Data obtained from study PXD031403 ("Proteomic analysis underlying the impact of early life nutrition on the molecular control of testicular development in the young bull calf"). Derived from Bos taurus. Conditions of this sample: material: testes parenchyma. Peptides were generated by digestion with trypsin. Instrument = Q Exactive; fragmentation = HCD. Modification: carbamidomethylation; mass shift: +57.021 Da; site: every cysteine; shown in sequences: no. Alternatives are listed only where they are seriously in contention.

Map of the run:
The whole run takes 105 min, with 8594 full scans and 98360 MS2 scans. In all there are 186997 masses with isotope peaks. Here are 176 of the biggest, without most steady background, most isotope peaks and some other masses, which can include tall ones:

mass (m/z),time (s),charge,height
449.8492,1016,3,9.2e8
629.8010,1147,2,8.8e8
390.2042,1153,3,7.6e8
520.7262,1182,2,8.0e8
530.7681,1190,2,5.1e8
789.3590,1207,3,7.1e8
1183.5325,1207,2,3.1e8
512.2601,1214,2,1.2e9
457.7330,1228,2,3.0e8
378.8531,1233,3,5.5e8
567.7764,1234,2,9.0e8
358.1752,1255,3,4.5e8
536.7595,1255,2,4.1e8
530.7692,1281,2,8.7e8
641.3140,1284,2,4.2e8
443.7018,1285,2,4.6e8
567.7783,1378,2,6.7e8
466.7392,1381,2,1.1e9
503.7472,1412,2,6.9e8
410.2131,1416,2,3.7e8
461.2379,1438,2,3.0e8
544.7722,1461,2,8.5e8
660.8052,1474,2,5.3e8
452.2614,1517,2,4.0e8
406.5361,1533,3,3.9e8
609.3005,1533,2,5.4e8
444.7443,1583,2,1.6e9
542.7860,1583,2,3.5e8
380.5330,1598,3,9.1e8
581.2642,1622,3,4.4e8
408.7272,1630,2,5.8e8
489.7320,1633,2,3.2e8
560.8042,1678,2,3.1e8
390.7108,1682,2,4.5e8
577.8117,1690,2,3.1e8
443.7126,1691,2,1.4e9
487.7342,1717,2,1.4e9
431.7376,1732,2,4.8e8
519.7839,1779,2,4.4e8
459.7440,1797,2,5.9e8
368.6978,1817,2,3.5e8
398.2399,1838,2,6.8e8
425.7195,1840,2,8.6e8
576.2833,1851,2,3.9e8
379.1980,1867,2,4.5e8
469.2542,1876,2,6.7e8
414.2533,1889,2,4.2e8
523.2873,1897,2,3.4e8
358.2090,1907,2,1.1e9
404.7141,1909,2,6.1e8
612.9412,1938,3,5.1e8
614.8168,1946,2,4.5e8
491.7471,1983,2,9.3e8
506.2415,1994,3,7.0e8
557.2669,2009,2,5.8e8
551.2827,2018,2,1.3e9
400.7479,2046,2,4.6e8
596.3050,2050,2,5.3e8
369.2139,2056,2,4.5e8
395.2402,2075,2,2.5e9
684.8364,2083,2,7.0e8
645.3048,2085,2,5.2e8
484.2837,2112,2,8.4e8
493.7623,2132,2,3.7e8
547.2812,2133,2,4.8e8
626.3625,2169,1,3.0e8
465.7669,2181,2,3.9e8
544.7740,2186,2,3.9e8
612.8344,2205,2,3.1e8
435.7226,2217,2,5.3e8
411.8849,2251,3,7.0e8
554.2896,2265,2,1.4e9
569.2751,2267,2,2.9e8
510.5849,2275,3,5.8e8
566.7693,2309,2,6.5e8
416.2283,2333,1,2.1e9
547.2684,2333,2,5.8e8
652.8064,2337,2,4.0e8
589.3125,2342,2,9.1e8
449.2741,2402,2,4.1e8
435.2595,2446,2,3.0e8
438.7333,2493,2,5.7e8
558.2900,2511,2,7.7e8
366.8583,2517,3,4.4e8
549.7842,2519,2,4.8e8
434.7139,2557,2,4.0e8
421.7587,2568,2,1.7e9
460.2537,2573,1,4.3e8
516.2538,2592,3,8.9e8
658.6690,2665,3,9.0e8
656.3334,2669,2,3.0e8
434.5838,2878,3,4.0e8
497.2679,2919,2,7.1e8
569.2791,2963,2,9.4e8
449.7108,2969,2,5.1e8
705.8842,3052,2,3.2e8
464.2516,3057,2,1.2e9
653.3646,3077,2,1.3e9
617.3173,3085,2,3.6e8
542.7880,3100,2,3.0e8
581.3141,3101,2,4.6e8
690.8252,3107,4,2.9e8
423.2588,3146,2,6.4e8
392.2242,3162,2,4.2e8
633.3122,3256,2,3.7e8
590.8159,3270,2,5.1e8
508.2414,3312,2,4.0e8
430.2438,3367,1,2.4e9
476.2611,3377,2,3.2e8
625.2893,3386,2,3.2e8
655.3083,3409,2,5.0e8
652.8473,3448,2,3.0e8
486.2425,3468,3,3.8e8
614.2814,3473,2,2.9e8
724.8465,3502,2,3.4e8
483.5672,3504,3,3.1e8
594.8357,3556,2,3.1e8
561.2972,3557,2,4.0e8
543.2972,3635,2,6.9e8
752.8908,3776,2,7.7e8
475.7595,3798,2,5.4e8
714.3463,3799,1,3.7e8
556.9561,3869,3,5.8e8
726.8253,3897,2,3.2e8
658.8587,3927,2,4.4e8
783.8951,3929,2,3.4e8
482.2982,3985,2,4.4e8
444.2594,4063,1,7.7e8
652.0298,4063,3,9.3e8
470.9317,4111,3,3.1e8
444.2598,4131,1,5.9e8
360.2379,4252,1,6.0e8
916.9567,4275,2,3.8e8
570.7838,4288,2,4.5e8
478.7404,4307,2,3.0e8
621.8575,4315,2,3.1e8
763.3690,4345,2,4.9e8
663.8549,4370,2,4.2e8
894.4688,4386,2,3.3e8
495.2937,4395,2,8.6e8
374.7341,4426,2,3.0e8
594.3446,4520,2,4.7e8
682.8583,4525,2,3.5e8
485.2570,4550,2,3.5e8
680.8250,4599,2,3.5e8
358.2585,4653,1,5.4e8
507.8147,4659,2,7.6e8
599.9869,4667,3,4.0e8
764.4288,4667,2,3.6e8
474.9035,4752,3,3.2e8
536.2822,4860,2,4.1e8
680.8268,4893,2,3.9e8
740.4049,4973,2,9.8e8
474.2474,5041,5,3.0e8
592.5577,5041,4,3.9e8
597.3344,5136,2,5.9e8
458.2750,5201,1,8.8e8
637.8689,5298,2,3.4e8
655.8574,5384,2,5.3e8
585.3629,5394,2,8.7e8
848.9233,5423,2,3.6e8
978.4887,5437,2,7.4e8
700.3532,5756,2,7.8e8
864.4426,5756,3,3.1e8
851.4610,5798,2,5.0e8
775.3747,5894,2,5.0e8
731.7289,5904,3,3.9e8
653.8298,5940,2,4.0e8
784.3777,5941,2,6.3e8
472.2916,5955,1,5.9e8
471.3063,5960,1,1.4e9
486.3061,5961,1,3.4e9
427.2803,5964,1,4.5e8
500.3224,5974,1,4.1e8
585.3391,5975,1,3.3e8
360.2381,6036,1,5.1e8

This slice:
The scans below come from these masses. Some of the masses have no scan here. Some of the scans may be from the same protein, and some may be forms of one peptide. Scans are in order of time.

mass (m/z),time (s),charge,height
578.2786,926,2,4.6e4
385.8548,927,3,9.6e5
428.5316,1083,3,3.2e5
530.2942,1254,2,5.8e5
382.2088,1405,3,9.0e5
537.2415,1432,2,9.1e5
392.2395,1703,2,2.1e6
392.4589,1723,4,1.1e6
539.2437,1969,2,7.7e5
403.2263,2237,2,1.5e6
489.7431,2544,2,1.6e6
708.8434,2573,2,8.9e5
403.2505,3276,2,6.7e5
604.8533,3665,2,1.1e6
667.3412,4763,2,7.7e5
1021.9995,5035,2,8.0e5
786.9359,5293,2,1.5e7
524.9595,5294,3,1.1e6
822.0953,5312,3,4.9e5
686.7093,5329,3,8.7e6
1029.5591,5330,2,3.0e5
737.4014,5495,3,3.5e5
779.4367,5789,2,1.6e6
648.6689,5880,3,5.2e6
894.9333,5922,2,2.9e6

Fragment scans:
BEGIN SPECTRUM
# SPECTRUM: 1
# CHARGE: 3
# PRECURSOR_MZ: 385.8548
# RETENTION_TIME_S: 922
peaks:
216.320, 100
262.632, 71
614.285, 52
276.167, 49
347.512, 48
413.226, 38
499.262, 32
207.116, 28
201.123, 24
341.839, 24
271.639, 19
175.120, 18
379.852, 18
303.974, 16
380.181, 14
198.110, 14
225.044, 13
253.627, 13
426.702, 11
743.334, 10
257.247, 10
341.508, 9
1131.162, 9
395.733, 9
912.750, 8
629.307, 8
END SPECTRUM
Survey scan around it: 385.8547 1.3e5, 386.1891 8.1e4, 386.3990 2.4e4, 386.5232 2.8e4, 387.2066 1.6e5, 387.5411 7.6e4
Match: DLRNDEHTR - high, 99%
Protein: Transforming protein RhoA (RHOA, P61585)
Fragment assignments:
m/z 175.12: y1
m/z 276.17: y2
m/z 413.23: y3
m/z 207.12: y3++
m/z 271.64: y4++
m/z 347.51: y8+++
m/z 499.26: b4
m/z 614.29: b5
m/z 743.33: b6
m/z 198.11: y3-H2O++
m/z 262.63: y4-H2O++
m/z 201.12: a2
m/z 379.85: precursor-H2O+++
m/z 380.18: precursor-NH3+++

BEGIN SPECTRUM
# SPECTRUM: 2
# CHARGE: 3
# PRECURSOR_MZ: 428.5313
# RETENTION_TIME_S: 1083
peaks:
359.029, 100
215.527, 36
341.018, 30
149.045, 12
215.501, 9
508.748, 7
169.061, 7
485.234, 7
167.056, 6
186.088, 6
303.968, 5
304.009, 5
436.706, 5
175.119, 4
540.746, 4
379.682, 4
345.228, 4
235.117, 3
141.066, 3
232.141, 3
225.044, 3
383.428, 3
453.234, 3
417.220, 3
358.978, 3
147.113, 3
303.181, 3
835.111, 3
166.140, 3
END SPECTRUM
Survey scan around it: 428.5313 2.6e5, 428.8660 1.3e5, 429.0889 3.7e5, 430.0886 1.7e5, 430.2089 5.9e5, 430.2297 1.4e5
Match: ANEPNHM(ox)ELGR - fairly high, 90%
Protein: Vacuolar protein sorting-associated protein 18 homolog (VPS18, A6QR33)
Fragment assignments:
m/z 175.12: y1
m/z 232.14: y2
m/z 345.23: y3
m/z 379.68: y6++
m/z 436.71: y7++
m/z 485.23: y8++
m/z 186.09: b2
m/z 453.23: y8-CH4SO++
m/z 540.75: y9-H2O++
m/z 169.06: b2-NH3

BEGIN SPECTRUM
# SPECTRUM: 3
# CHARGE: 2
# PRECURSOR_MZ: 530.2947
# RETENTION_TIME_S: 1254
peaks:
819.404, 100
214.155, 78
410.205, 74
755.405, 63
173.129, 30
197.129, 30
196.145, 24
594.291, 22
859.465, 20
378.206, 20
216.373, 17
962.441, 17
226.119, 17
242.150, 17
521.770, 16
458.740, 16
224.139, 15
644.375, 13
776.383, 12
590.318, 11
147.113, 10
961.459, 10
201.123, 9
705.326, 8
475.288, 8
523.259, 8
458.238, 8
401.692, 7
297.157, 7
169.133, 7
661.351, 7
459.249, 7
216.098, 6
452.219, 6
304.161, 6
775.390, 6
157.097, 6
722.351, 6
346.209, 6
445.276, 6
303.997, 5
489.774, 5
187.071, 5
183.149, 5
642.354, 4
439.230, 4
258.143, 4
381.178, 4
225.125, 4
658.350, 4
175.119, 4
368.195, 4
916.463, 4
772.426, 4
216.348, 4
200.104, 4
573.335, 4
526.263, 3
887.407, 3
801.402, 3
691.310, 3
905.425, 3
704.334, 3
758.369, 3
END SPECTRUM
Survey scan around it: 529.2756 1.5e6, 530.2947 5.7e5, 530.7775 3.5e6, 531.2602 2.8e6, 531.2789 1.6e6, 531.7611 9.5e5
Match: SLSQAQVAQK - high, 99%
Protein: Nondiscriminating glutamyl-tRNA synthetase EARS2, mitochondrial (EARS2, G3N260)
Fragment assignments:
m/z 147.11: y1
m/z 346.21: y3
m/z 445.28: y4
m/z 573.34: y5
m/z 644.38: y6
m/z 772.43: y7
m/z 859.47: y8
m/z 201.12: b2
m/z 258.14: y2-NH3
m/z 755.41: y7-NH3
m/z 378.21: y7-NH3++
m/z 173.13: a2
Likely co-fragmented peptide: VGENADSQIK, 2+, precursor 530.77. Ions: b2 157.10, y4 475.29, y5 590.32, y6 661.35, y7 775.39, y9 961.46

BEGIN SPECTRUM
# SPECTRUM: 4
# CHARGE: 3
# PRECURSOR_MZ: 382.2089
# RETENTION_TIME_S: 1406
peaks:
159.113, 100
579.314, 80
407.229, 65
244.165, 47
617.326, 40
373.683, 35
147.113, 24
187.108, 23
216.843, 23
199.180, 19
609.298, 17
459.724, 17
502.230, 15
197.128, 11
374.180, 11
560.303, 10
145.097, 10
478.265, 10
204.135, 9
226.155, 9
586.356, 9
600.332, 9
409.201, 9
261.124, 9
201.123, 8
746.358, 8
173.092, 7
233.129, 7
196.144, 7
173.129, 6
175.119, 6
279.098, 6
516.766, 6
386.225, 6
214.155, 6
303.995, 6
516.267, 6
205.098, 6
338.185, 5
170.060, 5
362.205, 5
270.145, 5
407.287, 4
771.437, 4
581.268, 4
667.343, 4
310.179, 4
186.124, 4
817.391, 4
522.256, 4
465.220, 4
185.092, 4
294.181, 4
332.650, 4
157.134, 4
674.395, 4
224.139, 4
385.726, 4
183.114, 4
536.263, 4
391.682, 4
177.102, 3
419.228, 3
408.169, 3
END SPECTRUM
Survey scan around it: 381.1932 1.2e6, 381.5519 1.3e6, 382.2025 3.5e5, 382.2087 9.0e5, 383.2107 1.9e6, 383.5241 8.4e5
Match: LLTAHGQGYGK - high, 99%
Protein: Trafficking protein particle complex subunit 12 (TRAPPC12, A6QLC8)
Fragment assignments:
m/z 147.11: y1
m/z 204.14: y2
m/z 609.30: y6
m/z 746.36: y7
m/z 373.68: y7++
m/z 817.39: y8
m/z 409.20: y8++
m/z 459.72: y9++
m/z 516.27: y10++
m/z 186.12: y2-H2O
m/z 187.11: y2-NH3
m/z 199.18: a2
m/z 516.77: y10++ M+1

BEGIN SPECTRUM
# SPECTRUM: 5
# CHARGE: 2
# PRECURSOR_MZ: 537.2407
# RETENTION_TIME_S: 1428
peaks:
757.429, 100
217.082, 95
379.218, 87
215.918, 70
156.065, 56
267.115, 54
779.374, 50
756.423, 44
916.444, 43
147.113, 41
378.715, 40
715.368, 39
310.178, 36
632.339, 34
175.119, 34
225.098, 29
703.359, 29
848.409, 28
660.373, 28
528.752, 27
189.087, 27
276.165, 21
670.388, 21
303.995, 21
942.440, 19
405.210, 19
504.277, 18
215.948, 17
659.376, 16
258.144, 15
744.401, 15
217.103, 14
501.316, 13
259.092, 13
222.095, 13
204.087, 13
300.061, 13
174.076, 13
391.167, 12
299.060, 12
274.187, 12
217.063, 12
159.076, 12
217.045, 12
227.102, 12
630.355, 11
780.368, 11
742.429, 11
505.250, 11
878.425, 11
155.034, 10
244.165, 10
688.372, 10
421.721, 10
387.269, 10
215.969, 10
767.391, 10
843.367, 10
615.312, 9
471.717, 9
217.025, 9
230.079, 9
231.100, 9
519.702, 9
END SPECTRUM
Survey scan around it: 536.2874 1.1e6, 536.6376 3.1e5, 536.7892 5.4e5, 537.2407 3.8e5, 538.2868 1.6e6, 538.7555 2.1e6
Match: MYM(ox)QVETR - high, 99%
Protein: Cytochrome b-245 chaperone 1 (CYBC1, Q3SZM3)
Fragment assignments:
m/z 175.12: y1
m/z 276.17: y2
m/z 405.21: y3
m/z 504.28: y4
m/z 632.34: y5
m/z 779.37: y6
m/z 942.44: y7
m/z 471.72: y7++
m/z 615.31: y5-NH3
m/z 267.12: a2
Likely co-fragmented peptide: GTGDNENLVR, 2+, precursor 537.76. Ions: b2 159.08, y2 274.19, y3 387.27, y4 501.32, y5 630.36, y6 744.40, y8 916.44

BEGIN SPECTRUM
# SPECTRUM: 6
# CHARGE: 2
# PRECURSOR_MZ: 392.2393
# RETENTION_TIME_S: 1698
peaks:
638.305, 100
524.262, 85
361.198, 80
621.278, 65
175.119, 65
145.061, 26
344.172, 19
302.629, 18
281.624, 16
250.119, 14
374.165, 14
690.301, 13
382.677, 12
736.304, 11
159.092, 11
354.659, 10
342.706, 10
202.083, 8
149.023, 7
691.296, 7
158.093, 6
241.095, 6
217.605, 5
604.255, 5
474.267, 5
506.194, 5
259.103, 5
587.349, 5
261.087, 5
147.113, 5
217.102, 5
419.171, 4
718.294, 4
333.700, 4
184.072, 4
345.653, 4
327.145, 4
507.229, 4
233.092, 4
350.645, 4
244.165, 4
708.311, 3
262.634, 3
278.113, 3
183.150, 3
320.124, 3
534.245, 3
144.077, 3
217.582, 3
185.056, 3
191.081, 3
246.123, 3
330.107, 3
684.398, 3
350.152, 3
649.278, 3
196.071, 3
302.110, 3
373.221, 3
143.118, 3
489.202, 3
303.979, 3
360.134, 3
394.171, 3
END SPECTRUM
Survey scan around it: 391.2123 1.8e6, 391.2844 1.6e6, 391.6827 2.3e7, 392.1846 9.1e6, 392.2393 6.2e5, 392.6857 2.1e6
Match: VPLTPTR - fairly high, 90%
Protein: Tensin 3 (TNS3, A0A3Q1MGZ2)
Fragment assignments:
m/z 175.12: y1
m/z 373.22: y3
m/z 474.27: y4
m/z 587.35: y5
m/z 684.40: y6
m/z 342.71: y6++
m/z 158.09: y1-NH3
m/z 333.70: y6-H2O++

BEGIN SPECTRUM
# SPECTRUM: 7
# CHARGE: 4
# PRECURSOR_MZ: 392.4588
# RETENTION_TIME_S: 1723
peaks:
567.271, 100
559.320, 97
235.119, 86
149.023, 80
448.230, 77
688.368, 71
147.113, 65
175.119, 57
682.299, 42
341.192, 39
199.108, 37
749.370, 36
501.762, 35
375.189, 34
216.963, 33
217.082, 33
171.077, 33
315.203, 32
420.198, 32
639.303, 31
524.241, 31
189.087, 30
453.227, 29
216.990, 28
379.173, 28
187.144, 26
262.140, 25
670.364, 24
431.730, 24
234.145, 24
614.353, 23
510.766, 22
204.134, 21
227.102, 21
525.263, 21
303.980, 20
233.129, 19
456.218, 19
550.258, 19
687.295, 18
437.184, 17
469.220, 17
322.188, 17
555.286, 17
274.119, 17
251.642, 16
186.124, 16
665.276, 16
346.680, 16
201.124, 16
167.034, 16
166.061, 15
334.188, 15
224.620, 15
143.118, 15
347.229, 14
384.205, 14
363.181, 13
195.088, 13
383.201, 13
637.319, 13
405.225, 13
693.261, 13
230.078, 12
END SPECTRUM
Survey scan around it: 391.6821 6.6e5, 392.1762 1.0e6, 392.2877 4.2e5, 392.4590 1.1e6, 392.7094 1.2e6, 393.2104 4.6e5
Match: PHVNVGTIGHVDHGK - high, 99%
Protein: Elongation factor Tu, mitochondrial (TUFM, P49410)
Fragment assignments:
m/z 147.11: y1
m/z 204.13: y2
m/z 341.19: y3
m/z 456.22: y4
m/z 555.29: y5
m/z 346.68: y6++
m/z 749.37: y7
m/z 375.19: y7++
m/z 431.73: y8++
m/z 510.77: y10++
m/z 235.12: b2
m/z 334.19: b3
m/z 448.23: b4
m/z 224.62: b4++
m/z 186.12: y2-H2O
m/z 501.76: y10-H2O++

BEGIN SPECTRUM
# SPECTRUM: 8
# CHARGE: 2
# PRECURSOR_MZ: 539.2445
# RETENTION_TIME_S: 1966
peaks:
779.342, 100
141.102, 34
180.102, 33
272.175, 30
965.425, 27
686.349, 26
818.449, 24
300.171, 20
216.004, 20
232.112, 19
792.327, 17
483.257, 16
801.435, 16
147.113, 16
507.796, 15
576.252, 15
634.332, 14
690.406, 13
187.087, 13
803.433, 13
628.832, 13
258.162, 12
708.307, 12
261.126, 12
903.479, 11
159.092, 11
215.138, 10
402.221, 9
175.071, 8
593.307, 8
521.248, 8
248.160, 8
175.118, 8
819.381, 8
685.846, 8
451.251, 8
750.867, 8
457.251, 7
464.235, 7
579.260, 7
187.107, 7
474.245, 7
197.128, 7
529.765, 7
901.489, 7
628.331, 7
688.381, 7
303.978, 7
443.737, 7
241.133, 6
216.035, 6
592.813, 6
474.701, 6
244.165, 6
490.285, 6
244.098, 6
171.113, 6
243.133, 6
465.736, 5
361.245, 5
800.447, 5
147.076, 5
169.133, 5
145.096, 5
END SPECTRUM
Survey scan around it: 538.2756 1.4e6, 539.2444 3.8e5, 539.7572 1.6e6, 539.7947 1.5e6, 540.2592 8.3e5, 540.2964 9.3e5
Match: WVTDGPCSR - fairly high, 90%
Protein: Tensin 3 (TNS3, A0A3Q1MGZ2)
Fragment assignments:
m/z 175.12: y1
m/z 576.25: y5
m/z 792.33: y7
m/z 258.16: a2
m/z 159.09: imm W
Likely co-fragmented peptide: LWAEDSTEK, 2+, precursor 539.76. Ions: y1 147.11, b2 300.17, y4 464.24, y5 579.26, y6 708.31, y7 779.34, y8 965.43

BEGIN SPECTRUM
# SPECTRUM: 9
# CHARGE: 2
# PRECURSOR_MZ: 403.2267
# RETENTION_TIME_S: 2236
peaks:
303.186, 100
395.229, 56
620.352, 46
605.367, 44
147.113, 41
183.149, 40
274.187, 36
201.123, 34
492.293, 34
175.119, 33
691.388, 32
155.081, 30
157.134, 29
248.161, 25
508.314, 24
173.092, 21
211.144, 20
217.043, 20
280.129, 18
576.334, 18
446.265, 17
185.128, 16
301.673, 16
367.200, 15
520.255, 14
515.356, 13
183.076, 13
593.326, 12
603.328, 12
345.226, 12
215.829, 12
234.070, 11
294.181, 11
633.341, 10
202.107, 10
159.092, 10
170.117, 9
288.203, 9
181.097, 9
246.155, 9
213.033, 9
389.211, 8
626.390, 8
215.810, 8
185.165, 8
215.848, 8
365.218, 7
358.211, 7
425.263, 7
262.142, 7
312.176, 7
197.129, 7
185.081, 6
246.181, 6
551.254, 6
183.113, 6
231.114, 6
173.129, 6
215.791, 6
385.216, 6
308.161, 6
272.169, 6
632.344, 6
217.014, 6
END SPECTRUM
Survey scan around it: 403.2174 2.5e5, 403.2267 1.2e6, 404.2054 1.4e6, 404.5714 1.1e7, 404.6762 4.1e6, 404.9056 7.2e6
Match: EAPIFTK - high, 98%
Protein: Vacuolar protein sorting-associated protein 18 homolog (VPS18, A6QR33)
Fragment assignments:
m/z 147.11: y1
m/z 248.16: y2
m/z 395.23: y3
m/z 508.31: y4
m/z 605.37: y5
m/z 303.19: y5++
m/z 294.18: y5-H2O++
m/z 183.08: b2-H2O
m/z 280.13: b3-H2O
m/z 173.09: a2
m/z 358.21: internal PIF
Likely co-fragmented peptide: LAQFVAR, 2+, precursor 402.74. Ions: y1 175.12, b2 185.13, y2 246.16, y3 345.23, y4 492.29, y5 620.35, y6 691.39

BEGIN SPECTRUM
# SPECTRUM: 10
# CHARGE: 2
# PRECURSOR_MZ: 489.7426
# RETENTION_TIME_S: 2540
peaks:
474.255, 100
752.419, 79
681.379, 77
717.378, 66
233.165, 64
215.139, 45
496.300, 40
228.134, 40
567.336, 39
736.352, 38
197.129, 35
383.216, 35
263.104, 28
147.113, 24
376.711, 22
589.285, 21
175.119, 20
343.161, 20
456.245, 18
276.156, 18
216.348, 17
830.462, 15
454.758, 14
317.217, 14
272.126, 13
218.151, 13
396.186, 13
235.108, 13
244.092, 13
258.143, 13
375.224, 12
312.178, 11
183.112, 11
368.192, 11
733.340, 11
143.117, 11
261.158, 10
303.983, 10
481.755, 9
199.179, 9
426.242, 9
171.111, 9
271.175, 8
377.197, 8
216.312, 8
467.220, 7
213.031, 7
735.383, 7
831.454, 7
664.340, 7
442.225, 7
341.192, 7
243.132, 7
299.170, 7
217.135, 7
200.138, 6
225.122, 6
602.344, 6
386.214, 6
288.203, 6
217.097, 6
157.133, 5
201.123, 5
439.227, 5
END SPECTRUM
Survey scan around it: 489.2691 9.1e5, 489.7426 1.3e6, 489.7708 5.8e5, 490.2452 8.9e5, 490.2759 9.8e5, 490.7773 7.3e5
Match: EIFDPTEK - high, 99%
Protein: Caspase-6 (CASP6, Q3T0P5)
Fragment assignments:
m/z 147.11: y1
m/z 276.16: y2
m/z 474.26: y4
m/z 589.29: y5
m/z 736.35: y6
m/z 243.13: b2
m/z 258.14: y2-H2O
m/z 456.25: y4-H2O
m/z 225.12: b2-H2O
m/z 215.14: a2

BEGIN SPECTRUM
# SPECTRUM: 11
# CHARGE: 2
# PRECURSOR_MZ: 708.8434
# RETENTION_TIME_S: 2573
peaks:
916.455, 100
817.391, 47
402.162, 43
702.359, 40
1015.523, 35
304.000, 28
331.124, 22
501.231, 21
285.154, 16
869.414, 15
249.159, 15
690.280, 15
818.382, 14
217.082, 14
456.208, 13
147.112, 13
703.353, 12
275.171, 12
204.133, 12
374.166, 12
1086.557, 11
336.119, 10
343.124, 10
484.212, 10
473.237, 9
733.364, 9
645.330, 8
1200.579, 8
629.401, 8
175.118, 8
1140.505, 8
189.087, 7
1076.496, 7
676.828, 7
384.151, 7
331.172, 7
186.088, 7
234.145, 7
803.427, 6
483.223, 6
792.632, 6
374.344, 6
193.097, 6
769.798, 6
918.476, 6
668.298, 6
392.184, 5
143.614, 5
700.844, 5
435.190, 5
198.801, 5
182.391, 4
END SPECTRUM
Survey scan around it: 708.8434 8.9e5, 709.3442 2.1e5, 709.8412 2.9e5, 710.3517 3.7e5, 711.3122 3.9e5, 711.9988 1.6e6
Match: SENAVVDGPCLAGK - high, 99%
Protein: NHL repeat-containing protein 2 (NHLRC2, A4IF69)
Fragment assignments:
m/z 147.11: y1
m/z 204.13: y2
m/z 275.17: y3
m/z 645.33: y6
m/z 702.36: y7
m/z 817.39: y8
m/z 916.46: y9
m/z 1015.52: y10
m/z 1086.56: y11
m/z 217.08: b2
m/z 331.12: b3
m/z 402.16: b4
m/z 501.23: b5
m/z 384.15: b4-H2O
m/z 483.22: b5-H2O
m/z 189.09: a2
m/z 374.17: a4
m/z 473.24: a5
m/z 186.09: internal NA
m/z 285.15: internal NAV

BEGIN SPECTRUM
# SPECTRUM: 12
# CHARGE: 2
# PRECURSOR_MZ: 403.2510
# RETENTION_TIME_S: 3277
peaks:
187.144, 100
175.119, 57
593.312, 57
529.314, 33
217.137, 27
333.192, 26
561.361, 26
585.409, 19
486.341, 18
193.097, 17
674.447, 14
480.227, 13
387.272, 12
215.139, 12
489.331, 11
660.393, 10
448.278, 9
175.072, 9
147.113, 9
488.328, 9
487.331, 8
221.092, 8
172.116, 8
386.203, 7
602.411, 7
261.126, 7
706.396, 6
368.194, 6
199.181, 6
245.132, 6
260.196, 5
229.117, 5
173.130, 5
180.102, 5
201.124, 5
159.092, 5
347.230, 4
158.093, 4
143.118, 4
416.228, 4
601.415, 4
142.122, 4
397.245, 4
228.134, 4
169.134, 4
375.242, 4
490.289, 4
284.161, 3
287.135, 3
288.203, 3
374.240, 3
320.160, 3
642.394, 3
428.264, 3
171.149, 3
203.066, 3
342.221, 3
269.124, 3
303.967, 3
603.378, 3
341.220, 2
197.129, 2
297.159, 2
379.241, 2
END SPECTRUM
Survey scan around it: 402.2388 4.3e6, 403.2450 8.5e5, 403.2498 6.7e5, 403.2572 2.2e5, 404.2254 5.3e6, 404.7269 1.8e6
Match: GYVVVLR - high, 98%
Protein: Cytochrome b-245 chaperone 1 (CYBC1, Q3SZM3)
Fragment assignments:
m/z 175.12: y1
m/z 288.20: y2
m/z 387.27: y3
m/z 486.34: y4
m/z 585.41: y5
m/z 221.09: b2
m/z 320.16: b3
m/z 158.09: y1-NH3
m/z 193.10: a2

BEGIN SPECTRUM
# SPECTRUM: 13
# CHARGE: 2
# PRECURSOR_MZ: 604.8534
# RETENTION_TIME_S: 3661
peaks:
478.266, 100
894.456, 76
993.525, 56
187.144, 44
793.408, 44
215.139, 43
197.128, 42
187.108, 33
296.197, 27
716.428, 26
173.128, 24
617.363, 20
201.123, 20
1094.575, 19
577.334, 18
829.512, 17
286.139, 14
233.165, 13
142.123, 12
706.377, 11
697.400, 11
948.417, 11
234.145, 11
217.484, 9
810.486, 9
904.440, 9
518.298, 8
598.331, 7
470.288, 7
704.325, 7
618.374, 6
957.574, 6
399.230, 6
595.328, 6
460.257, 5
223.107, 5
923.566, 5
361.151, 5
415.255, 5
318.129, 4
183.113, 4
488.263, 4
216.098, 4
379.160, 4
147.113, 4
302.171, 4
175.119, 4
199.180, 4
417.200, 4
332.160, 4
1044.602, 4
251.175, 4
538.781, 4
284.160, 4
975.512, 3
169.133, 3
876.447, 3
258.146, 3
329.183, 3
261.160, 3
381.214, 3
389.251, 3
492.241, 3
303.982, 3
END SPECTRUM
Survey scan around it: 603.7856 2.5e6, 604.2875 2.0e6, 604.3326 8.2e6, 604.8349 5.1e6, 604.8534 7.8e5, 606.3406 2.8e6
Match: DGLLIVGVHSAK - fairly high, 90%
Protein: NHL repeat-containing protein 2 (NHLRC2, A4IF69)
Fragment assignments:
m/z 147.11: y1
m/z 598.33: y6
m/z 697.40: y7
m/z 810.49: y8
m/z 923.57: y9
m/z 286.14: b3
m/z 399.23: b4
m/z 201.12: y2-NH3
m/z 381.21: b4-H2O
m/z 258.15: a3
Likely co-fragmented peptide: YSQLVVETIR, 2+, precursor 604.34. Ions: y1 175.12, b3 379.16, y3 389.25, y5 617.36, y6 716.43, y7 829.51, y8 957.57, y9 1044.60

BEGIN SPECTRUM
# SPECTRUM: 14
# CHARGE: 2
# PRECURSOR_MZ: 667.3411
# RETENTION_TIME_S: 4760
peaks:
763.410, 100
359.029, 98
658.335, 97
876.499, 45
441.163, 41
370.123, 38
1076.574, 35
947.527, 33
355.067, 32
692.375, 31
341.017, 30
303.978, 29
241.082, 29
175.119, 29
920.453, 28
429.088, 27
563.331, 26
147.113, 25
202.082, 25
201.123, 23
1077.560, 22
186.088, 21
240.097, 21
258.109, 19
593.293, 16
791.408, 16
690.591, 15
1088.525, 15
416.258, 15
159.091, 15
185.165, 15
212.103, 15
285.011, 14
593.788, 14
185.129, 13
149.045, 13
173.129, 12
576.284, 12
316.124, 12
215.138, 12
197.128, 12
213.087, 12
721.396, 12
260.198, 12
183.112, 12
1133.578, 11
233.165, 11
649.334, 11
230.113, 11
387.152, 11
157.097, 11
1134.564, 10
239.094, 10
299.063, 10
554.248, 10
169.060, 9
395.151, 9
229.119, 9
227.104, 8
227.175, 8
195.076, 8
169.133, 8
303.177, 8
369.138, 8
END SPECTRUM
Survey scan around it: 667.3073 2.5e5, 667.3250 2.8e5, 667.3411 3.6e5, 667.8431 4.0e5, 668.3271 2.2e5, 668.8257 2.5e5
Match: QEEALAEFLQR - high, 99%
Protein: Vacuolar protein sorting-associated protein 18 homolog (VPS18, A6QR33)
Fragment assignments:
m/z 175.12: y1
m/z 303.18: y2
m/z 416.26: y3
m/z 563.33: y4
m/z 692.38: y5
m/z 763.41: y6
m/z 876.50: y7
m/z 947.53: y8
m/z 1076.57: y9
m/z 258.11: b2
m/z 387.15: b3
m/z 240.10: b2-H2O
m/z 241.08: b2-NH3
m/z 369.14: b3-H2O
m/z 370.12: b3-NH3
m/z 441.16: b4-NH3
m/z 554.25: b5-NH3
m/z 230.11: a2
m/z 658.34: precursor-H2O++
m/z 185.13: internal AL

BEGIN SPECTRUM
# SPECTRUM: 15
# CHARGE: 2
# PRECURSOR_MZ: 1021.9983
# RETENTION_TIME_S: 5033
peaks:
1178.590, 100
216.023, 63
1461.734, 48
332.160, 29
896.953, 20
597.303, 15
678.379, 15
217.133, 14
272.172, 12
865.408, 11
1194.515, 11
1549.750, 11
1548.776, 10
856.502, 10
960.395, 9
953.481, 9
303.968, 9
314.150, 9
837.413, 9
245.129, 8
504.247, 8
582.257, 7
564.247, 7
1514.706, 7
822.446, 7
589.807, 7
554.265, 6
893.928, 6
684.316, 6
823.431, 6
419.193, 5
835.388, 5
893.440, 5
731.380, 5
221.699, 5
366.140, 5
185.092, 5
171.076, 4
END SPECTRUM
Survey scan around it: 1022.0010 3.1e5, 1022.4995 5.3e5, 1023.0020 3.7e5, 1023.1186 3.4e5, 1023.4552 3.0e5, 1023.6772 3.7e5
Match: YSPFSPSVPQMGSPSALYK - fairly high, 90%
Protein: Tensin 3 (TNS3, A0A3Q1MGZ2)
Fragment assignments:
m/z 678.38: y6
m/z 822.45: y8
m/z 953.48: y9
m/z 1178.59: y11
m/z 589.81: y11++
m/z 1461.73: y14
m/z 731.38: y14++
m/z 1548.78: y15
m/z 896.95: y17++
m/z 582.26: b5
m/z 865.41: b8
m/z 564.25: b5-H2O
m/z 554.27: a5
m/z 837.41: a8
m/z 185.09: internal SP
m/z 217.13: internal PF-CO
m/z 245.13: internal PF
m/z 314.15: internal SPF-H2O
m/z 332.16: internal SPF
m/z 419.19: internal SPFS

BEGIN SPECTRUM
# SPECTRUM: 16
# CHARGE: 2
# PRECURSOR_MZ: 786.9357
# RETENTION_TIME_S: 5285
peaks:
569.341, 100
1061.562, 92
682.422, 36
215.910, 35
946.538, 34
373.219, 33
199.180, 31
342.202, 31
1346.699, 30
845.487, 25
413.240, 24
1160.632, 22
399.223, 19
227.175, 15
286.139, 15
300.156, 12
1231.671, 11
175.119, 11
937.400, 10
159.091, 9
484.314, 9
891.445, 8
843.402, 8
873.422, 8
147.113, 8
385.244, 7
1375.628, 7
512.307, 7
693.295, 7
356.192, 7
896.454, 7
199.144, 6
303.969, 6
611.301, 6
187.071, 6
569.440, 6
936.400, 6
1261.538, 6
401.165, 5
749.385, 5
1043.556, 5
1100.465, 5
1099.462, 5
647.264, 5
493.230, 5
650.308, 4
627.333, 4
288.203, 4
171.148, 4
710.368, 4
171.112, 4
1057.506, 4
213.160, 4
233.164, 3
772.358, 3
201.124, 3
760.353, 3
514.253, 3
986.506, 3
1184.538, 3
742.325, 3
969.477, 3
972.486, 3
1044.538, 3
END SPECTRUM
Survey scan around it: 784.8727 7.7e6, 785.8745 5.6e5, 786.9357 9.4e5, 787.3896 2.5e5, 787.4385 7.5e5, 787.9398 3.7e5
Match: LLDAVDTYIPVPTR - high, 99%
Protein: Elongation factor Tu, mitochondrial (TUFM, P49410)
Fragment assignments:
m/z 175.12: y1
m/z 373.22: y3
m/z 569.34: y5
m/z 682.42: y6
m/z 845.49: y7
m/z 946.54: y8
m/z 1061.56: y9
m/z 1160.63: y10
m/z 1231.67: y11
m/z 1346.70: y12
m/z 227.18: b2
m/z 342.20: b3
m/z 413.24: b4
m/z 512.31: b5
m/z 627.33: b6
m/z 891.45: b8
m/z 356.19: y3-NH3
m/z 1043.56: y9-H2O
m/z 1044.54: y9-NH3
m/z 710.37: b7-H2O
m/z 199.18: a2
m/z 385.24: a4
m/z 484.31: a5
m/z 171.11: internal AV
m/z 187.07: internal DA
m/z 286.14: internal DAV
m/z 300.16: internal LDA
m/z 399.22: internal LDAV
m/z 401.17: internal DAVD
m/z 493.23: internal DTYI

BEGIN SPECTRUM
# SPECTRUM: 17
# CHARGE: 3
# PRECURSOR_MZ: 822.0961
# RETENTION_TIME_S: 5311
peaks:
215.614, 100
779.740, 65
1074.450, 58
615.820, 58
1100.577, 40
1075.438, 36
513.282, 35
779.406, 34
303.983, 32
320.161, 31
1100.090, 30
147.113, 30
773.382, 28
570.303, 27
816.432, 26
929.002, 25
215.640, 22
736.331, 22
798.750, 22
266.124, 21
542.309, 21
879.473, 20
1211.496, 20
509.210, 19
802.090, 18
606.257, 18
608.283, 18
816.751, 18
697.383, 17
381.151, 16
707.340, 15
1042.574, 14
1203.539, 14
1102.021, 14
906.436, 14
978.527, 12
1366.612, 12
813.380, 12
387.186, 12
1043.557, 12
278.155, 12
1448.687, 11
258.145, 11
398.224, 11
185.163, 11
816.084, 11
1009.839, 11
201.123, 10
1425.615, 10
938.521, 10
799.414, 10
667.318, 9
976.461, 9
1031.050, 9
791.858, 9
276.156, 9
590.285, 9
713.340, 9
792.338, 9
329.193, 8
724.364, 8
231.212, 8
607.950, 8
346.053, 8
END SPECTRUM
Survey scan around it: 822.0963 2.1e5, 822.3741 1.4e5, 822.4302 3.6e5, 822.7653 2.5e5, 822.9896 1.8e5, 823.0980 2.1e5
Match: AGHDQVVVLLSDIRDVNVEEEK - fairly high, 90%
Protein: Cytochrome b-245 chaperone 1 (CYBC1, Q3SZM3)
Fragment assignments:
m/z 147.11: y1
m/z 276.16: y2
m/z 615.82: y10++
m/z 773.38: y13++
m/z 879.47: y15++
m/z 929.00: y16++
m/z 978.53: y17++
m/z 1042.57: y18++
m/z 1100.09: y19++
m/z 779.41: y20+++
m/z 266.12: b3
m/z 381.15: b4
m/z 509.21: b5
m/z 608.28: b6
m/z 707.34: b7
m/z 258.15: y2-H2O
m/z 387.19: y3-H2O
m/z 816.08: precursor-H2O+++
m/z 816.43: precursor-NH3+++
m/z 779.74: y20+++ M+1

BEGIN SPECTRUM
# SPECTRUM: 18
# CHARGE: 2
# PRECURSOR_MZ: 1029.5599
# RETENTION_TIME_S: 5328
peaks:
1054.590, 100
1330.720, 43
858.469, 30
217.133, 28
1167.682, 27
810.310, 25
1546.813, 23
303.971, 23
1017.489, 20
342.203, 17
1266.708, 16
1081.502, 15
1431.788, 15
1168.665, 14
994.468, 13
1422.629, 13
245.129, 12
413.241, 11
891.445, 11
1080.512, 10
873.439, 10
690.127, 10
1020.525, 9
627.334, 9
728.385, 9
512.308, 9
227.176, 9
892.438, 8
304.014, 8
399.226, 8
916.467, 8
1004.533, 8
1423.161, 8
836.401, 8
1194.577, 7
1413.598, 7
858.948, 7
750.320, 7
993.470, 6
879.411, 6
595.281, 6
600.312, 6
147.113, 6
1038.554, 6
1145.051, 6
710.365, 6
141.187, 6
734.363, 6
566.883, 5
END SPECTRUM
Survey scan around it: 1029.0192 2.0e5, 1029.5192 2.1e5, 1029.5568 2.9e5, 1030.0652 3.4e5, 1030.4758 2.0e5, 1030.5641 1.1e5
Against scan 16, the neutral mass is about 485.25 Da heavier. Recurring here: scan 16's b2, b3, b4, b5, b6 and b8. Moved by the same mass: that scan's y3 to 858.47 (y7 here), y5 to 1054.59 (y9 here), y6 to 1167.68 (y10 here), y8 to 1431.79 (y12 here), y9 to 1546.81 (y13 here).
Match: LLDAVDTYIPVPTRDLEK - high, 99%
Protein: Elongation factor Tu, mitochondrial (TUFM, P49410)
Fragment assignments:
m/z 147.11: y1
m/z 858.47: y7
m/z 1054.59: y9
m/z 1167.68: y10
m/z 1431.79: y12
m/z 1546.81: y13
m/z 916.47: y16++
m/z 227.18: b2
m/z 342.20: b3
m/z 413.24: b4
m/z 512.31: b5
m/z 627.33: b6
m/z 728.39: b7
m/z 891.45: b8
m/z 1004.53: b9
m/z 710.37: b7-H2O
m/z 873.44: b8-H2O
m/z 399.23: internal LDAV

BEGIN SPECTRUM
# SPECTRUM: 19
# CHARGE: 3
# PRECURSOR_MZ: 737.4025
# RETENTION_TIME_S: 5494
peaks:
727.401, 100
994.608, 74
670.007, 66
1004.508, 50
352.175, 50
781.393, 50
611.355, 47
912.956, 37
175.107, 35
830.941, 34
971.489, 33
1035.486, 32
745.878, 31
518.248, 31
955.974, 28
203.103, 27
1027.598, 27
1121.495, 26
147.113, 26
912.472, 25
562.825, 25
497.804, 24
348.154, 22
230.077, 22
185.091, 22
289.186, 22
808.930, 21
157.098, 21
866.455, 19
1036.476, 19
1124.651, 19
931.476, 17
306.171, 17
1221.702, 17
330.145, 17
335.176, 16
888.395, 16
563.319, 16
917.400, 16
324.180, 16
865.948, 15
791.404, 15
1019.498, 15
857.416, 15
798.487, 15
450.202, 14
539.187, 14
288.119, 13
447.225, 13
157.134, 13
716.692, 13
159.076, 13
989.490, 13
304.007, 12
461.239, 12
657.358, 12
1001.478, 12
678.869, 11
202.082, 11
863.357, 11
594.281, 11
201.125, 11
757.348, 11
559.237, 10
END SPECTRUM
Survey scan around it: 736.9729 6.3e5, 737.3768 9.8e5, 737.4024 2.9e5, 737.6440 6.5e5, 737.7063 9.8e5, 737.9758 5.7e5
Match: ALSM(ox)TLVQEPPPLSTVVHFK - low, 60%; or something else - low, 40%
Protein: Tensin 3 (TNS3, A0A3Q1MGZ2), if the peptide is right
Fragment assignments:
m/z 147.11: y1
m/z 1027.60: y9
m/z 1124.65: y10
m/z 562.83: y10++
m/z 1221.70: y11
m/z 611.36: y11++
m/z 989.49: b9
m/z 971.49: b9-H2O
m/z 157.13: a2

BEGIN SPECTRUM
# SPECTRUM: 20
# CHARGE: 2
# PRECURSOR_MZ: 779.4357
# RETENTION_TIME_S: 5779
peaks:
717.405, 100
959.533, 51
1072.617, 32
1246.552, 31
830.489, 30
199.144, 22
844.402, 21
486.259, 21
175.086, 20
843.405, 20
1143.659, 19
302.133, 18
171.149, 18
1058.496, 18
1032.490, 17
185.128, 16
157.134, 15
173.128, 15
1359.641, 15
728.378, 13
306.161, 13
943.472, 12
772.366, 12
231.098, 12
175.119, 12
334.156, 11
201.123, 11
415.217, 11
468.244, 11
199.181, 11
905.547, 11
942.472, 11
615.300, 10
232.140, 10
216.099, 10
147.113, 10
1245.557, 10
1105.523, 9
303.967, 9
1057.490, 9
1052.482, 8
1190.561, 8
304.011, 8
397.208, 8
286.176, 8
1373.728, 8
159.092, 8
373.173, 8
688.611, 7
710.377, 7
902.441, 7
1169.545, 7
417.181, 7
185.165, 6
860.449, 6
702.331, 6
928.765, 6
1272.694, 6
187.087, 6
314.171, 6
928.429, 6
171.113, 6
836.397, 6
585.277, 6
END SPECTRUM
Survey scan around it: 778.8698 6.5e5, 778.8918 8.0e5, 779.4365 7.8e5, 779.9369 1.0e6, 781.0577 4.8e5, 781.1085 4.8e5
Match: AITEAIEIPQFIGR - high, 99%
Protein: Pikachurin (EGFLAM, A3KN33)
Fragment assignments:
m/z 175.12: y1
m/z 232.14: y2
m/z 717.41: y6
m/z 830.49: y7
m/z 959.53: y8
m/z 1072.62: y9
m/z 1143.66: y10
m/z 1272.69: y11
m/z 185.13: b2
m/z 286.18: b3
m/z 415.22: b4
m/z 486.26: b5
m/z 728.38: b7
m/z 397.21: b4-H2O
m/z 468.24: b5-H2O
m/z 710.38: b7-H2O
m/z 157.13: a2
m/z 171.11: internal IG
m/z 231.10: internal TE
m/z 302.13: internal TEA
m/z 314.17: internal EAI

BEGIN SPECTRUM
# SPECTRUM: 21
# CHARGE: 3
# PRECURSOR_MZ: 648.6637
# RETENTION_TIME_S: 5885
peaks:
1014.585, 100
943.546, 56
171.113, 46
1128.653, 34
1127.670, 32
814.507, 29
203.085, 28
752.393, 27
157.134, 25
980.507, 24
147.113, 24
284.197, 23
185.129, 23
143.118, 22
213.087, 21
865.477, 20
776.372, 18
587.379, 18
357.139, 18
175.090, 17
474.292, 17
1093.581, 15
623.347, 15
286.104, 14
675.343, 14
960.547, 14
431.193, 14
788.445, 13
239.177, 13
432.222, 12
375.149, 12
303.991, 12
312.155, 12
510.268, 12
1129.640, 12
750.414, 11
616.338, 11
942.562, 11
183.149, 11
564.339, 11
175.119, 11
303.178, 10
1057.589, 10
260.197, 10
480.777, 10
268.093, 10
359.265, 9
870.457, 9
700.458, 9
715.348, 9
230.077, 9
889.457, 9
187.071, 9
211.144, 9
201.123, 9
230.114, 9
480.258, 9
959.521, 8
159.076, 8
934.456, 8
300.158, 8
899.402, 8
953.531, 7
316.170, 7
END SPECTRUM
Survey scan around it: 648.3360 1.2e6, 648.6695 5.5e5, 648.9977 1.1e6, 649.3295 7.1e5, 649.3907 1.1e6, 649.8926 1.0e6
Match: GEETPIIVGSALCALEQR at M+1 - medium, 80%; or something else - very low, 20%
Protein: Elongation factor Tu, mitochondrial (TUFM, P49410), if the peptide is right
Fragment assignments:
m/z 175.12: y1
m/z 303.18: y2
m/z 432.22: y3
m/z 616.34: y5
m/z 776.37: y6
m/z 889.46: y7
m/z 187.07: b2
m/z 300.16: y5-NH3++
m/z 870.46: y16-NH3++
m/z 159.08: a2

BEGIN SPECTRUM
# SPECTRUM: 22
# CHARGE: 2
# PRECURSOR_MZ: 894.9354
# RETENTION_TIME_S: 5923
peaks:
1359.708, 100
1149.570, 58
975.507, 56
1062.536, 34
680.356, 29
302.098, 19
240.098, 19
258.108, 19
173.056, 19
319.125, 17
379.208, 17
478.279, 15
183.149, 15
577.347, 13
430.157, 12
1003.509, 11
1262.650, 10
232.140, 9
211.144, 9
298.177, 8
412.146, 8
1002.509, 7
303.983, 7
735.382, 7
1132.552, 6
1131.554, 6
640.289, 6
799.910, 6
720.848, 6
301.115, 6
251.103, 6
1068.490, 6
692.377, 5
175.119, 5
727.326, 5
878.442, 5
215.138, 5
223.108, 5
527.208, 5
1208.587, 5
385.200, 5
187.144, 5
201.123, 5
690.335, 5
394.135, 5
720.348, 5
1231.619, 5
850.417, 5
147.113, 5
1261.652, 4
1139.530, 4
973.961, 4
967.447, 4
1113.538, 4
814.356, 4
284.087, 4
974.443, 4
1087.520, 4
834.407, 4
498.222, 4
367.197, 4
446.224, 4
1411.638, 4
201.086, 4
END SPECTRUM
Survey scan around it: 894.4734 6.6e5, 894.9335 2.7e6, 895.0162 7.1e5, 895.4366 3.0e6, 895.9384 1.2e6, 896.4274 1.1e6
Match: GDEQPISSPWDVVFGR - high, 99%
Protein: NHL repeat-containing protein 2 (NHLRC2, A4IF69)
Fragment assignments:
m/z 175.12: y1
m/z 232.14: y2
m/z 379.21: y3
m/z 478.28: y4
m/z 577.35: y5
m/z 692.38: y6
m/z 975.51: y8
m/z 1062.54: y9
m/z 1149.57: y10
m/z 1262.65: y11
m/z 1359.71: y12
m/z 680.36: y12++
m/z 173.06: b2
m/z 302.10: b3
m/z 430.16: b4
m/z 527.21: b5
m/z 640.29: b6
m/z 727.33: b7
m/z 814.36: b8
m/z 1131.55: y10-H2O
m/z 735.38: y13-H2O++
m/z 284.09: b3-H2O
m/z 412.15: b4-H2O
m/z 183.15: internal PI-CO
m/z 201.12: internal IS
m/z 211.14: internal PI
m/z 240.10: internal EQ-H2O
m/z 258.11: internal EQ
m/z 298.18: internal PIS
m/z 1132.55: y10-H2O M+1

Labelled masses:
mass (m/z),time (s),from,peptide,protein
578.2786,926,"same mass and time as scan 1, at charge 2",DLRNDEHTR,RHOA
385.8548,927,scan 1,DLRNDEHTR,RHOA
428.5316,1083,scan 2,ANEPNHM(ox)ELGR,VPS18
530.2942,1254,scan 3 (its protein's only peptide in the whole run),SLSQAQVAQK,EARS2 (rests on one peptide)
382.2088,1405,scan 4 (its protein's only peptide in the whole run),LLTAHGQGYGK,TRAPPC12 (rests on one peptide)
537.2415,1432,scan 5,MYM(ox)QVETR,CYBC1
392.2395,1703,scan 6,VPLTPTR,TNS3
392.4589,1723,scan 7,PHVNVGTIGHVDHGK,TUFM
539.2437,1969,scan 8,WVTDGPCSR,TNS3
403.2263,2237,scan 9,EAPIFTK,VPS18
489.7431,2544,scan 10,EIFDPTEK,CASP6
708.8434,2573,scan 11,SENAVVDGPCLAGK,NHLRC2
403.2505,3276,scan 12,GYVVVLR,CYBC1
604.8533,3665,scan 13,DGLLIVGVHSAK,NHLRC2
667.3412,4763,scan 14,QEEALAEFLQR,VPS18
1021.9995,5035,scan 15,YSPFSPSVPQMGSPSALYK,TNS3
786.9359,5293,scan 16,LLDAVDTYIPVPTR,TUFM
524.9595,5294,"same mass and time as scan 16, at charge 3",LLDAVDTYIPVPTR,TUFM
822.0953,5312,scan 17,AGHDQVVVLLSDIRDVNVEEEK,CYBC1
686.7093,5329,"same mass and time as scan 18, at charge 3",LLDAVDTYIPVPTRDLEK,TUFM
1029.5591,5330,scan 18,LLDAVDTYIPVPTRDLEK,TUFM
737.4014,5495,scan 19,ALSM(ox)TLVQEPPPLSTVVHFK (uncertain),"TNS3, if the peptide is right"
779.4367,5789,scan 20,AITEAIEIPQFIGR,EGFLAM
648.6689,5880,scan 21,GEETPIIVGSALCALEQR at M+1 (uncertain),"TUFM, if the peptide is right"
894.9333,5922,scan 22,GDEQPISSPWDVVFGR,NHLRC2

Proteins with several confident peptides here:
- Scans 2, 9 and 14: 3 peptides of Vacuolar protein sorting-associated protein 18 homolog (VPS18, A6QR33). These scans cover residues 40-46, 84-94 and 465-475 of its 973 residues.
- Scans 5, 12 and 17: 3 peptides of Cytochrome b-245 chaperone 1 (CYBC1, Q3SZM3). These scans cover residues 1-8, 95-116 and 123-129 of its 187 residues.
- Scans 6, 8 and 15: 3 peptides of Tensin 3 (TNS3, A0A3Q1MGZ2). These scans cover residues 860-866, 1096-1114 and 1613-1621 of its 1668 residues. Scan 19 may belong here too.
- Scans 7, 16 and 18: 3 peptides of Elongation factor Tu, mitochondrial (TUFM, P49410). These scans cover residues 56-70 and 239-256 of its 452 residues. Scan 21 may belong here too.
- Scans 11, 13 and 22: 3 peptides of NHL repeat-containing protein 2 (NHLRC2, A4IF69). These scans cover residues 111-122, 330-345 and 574-587 of its 726 residues.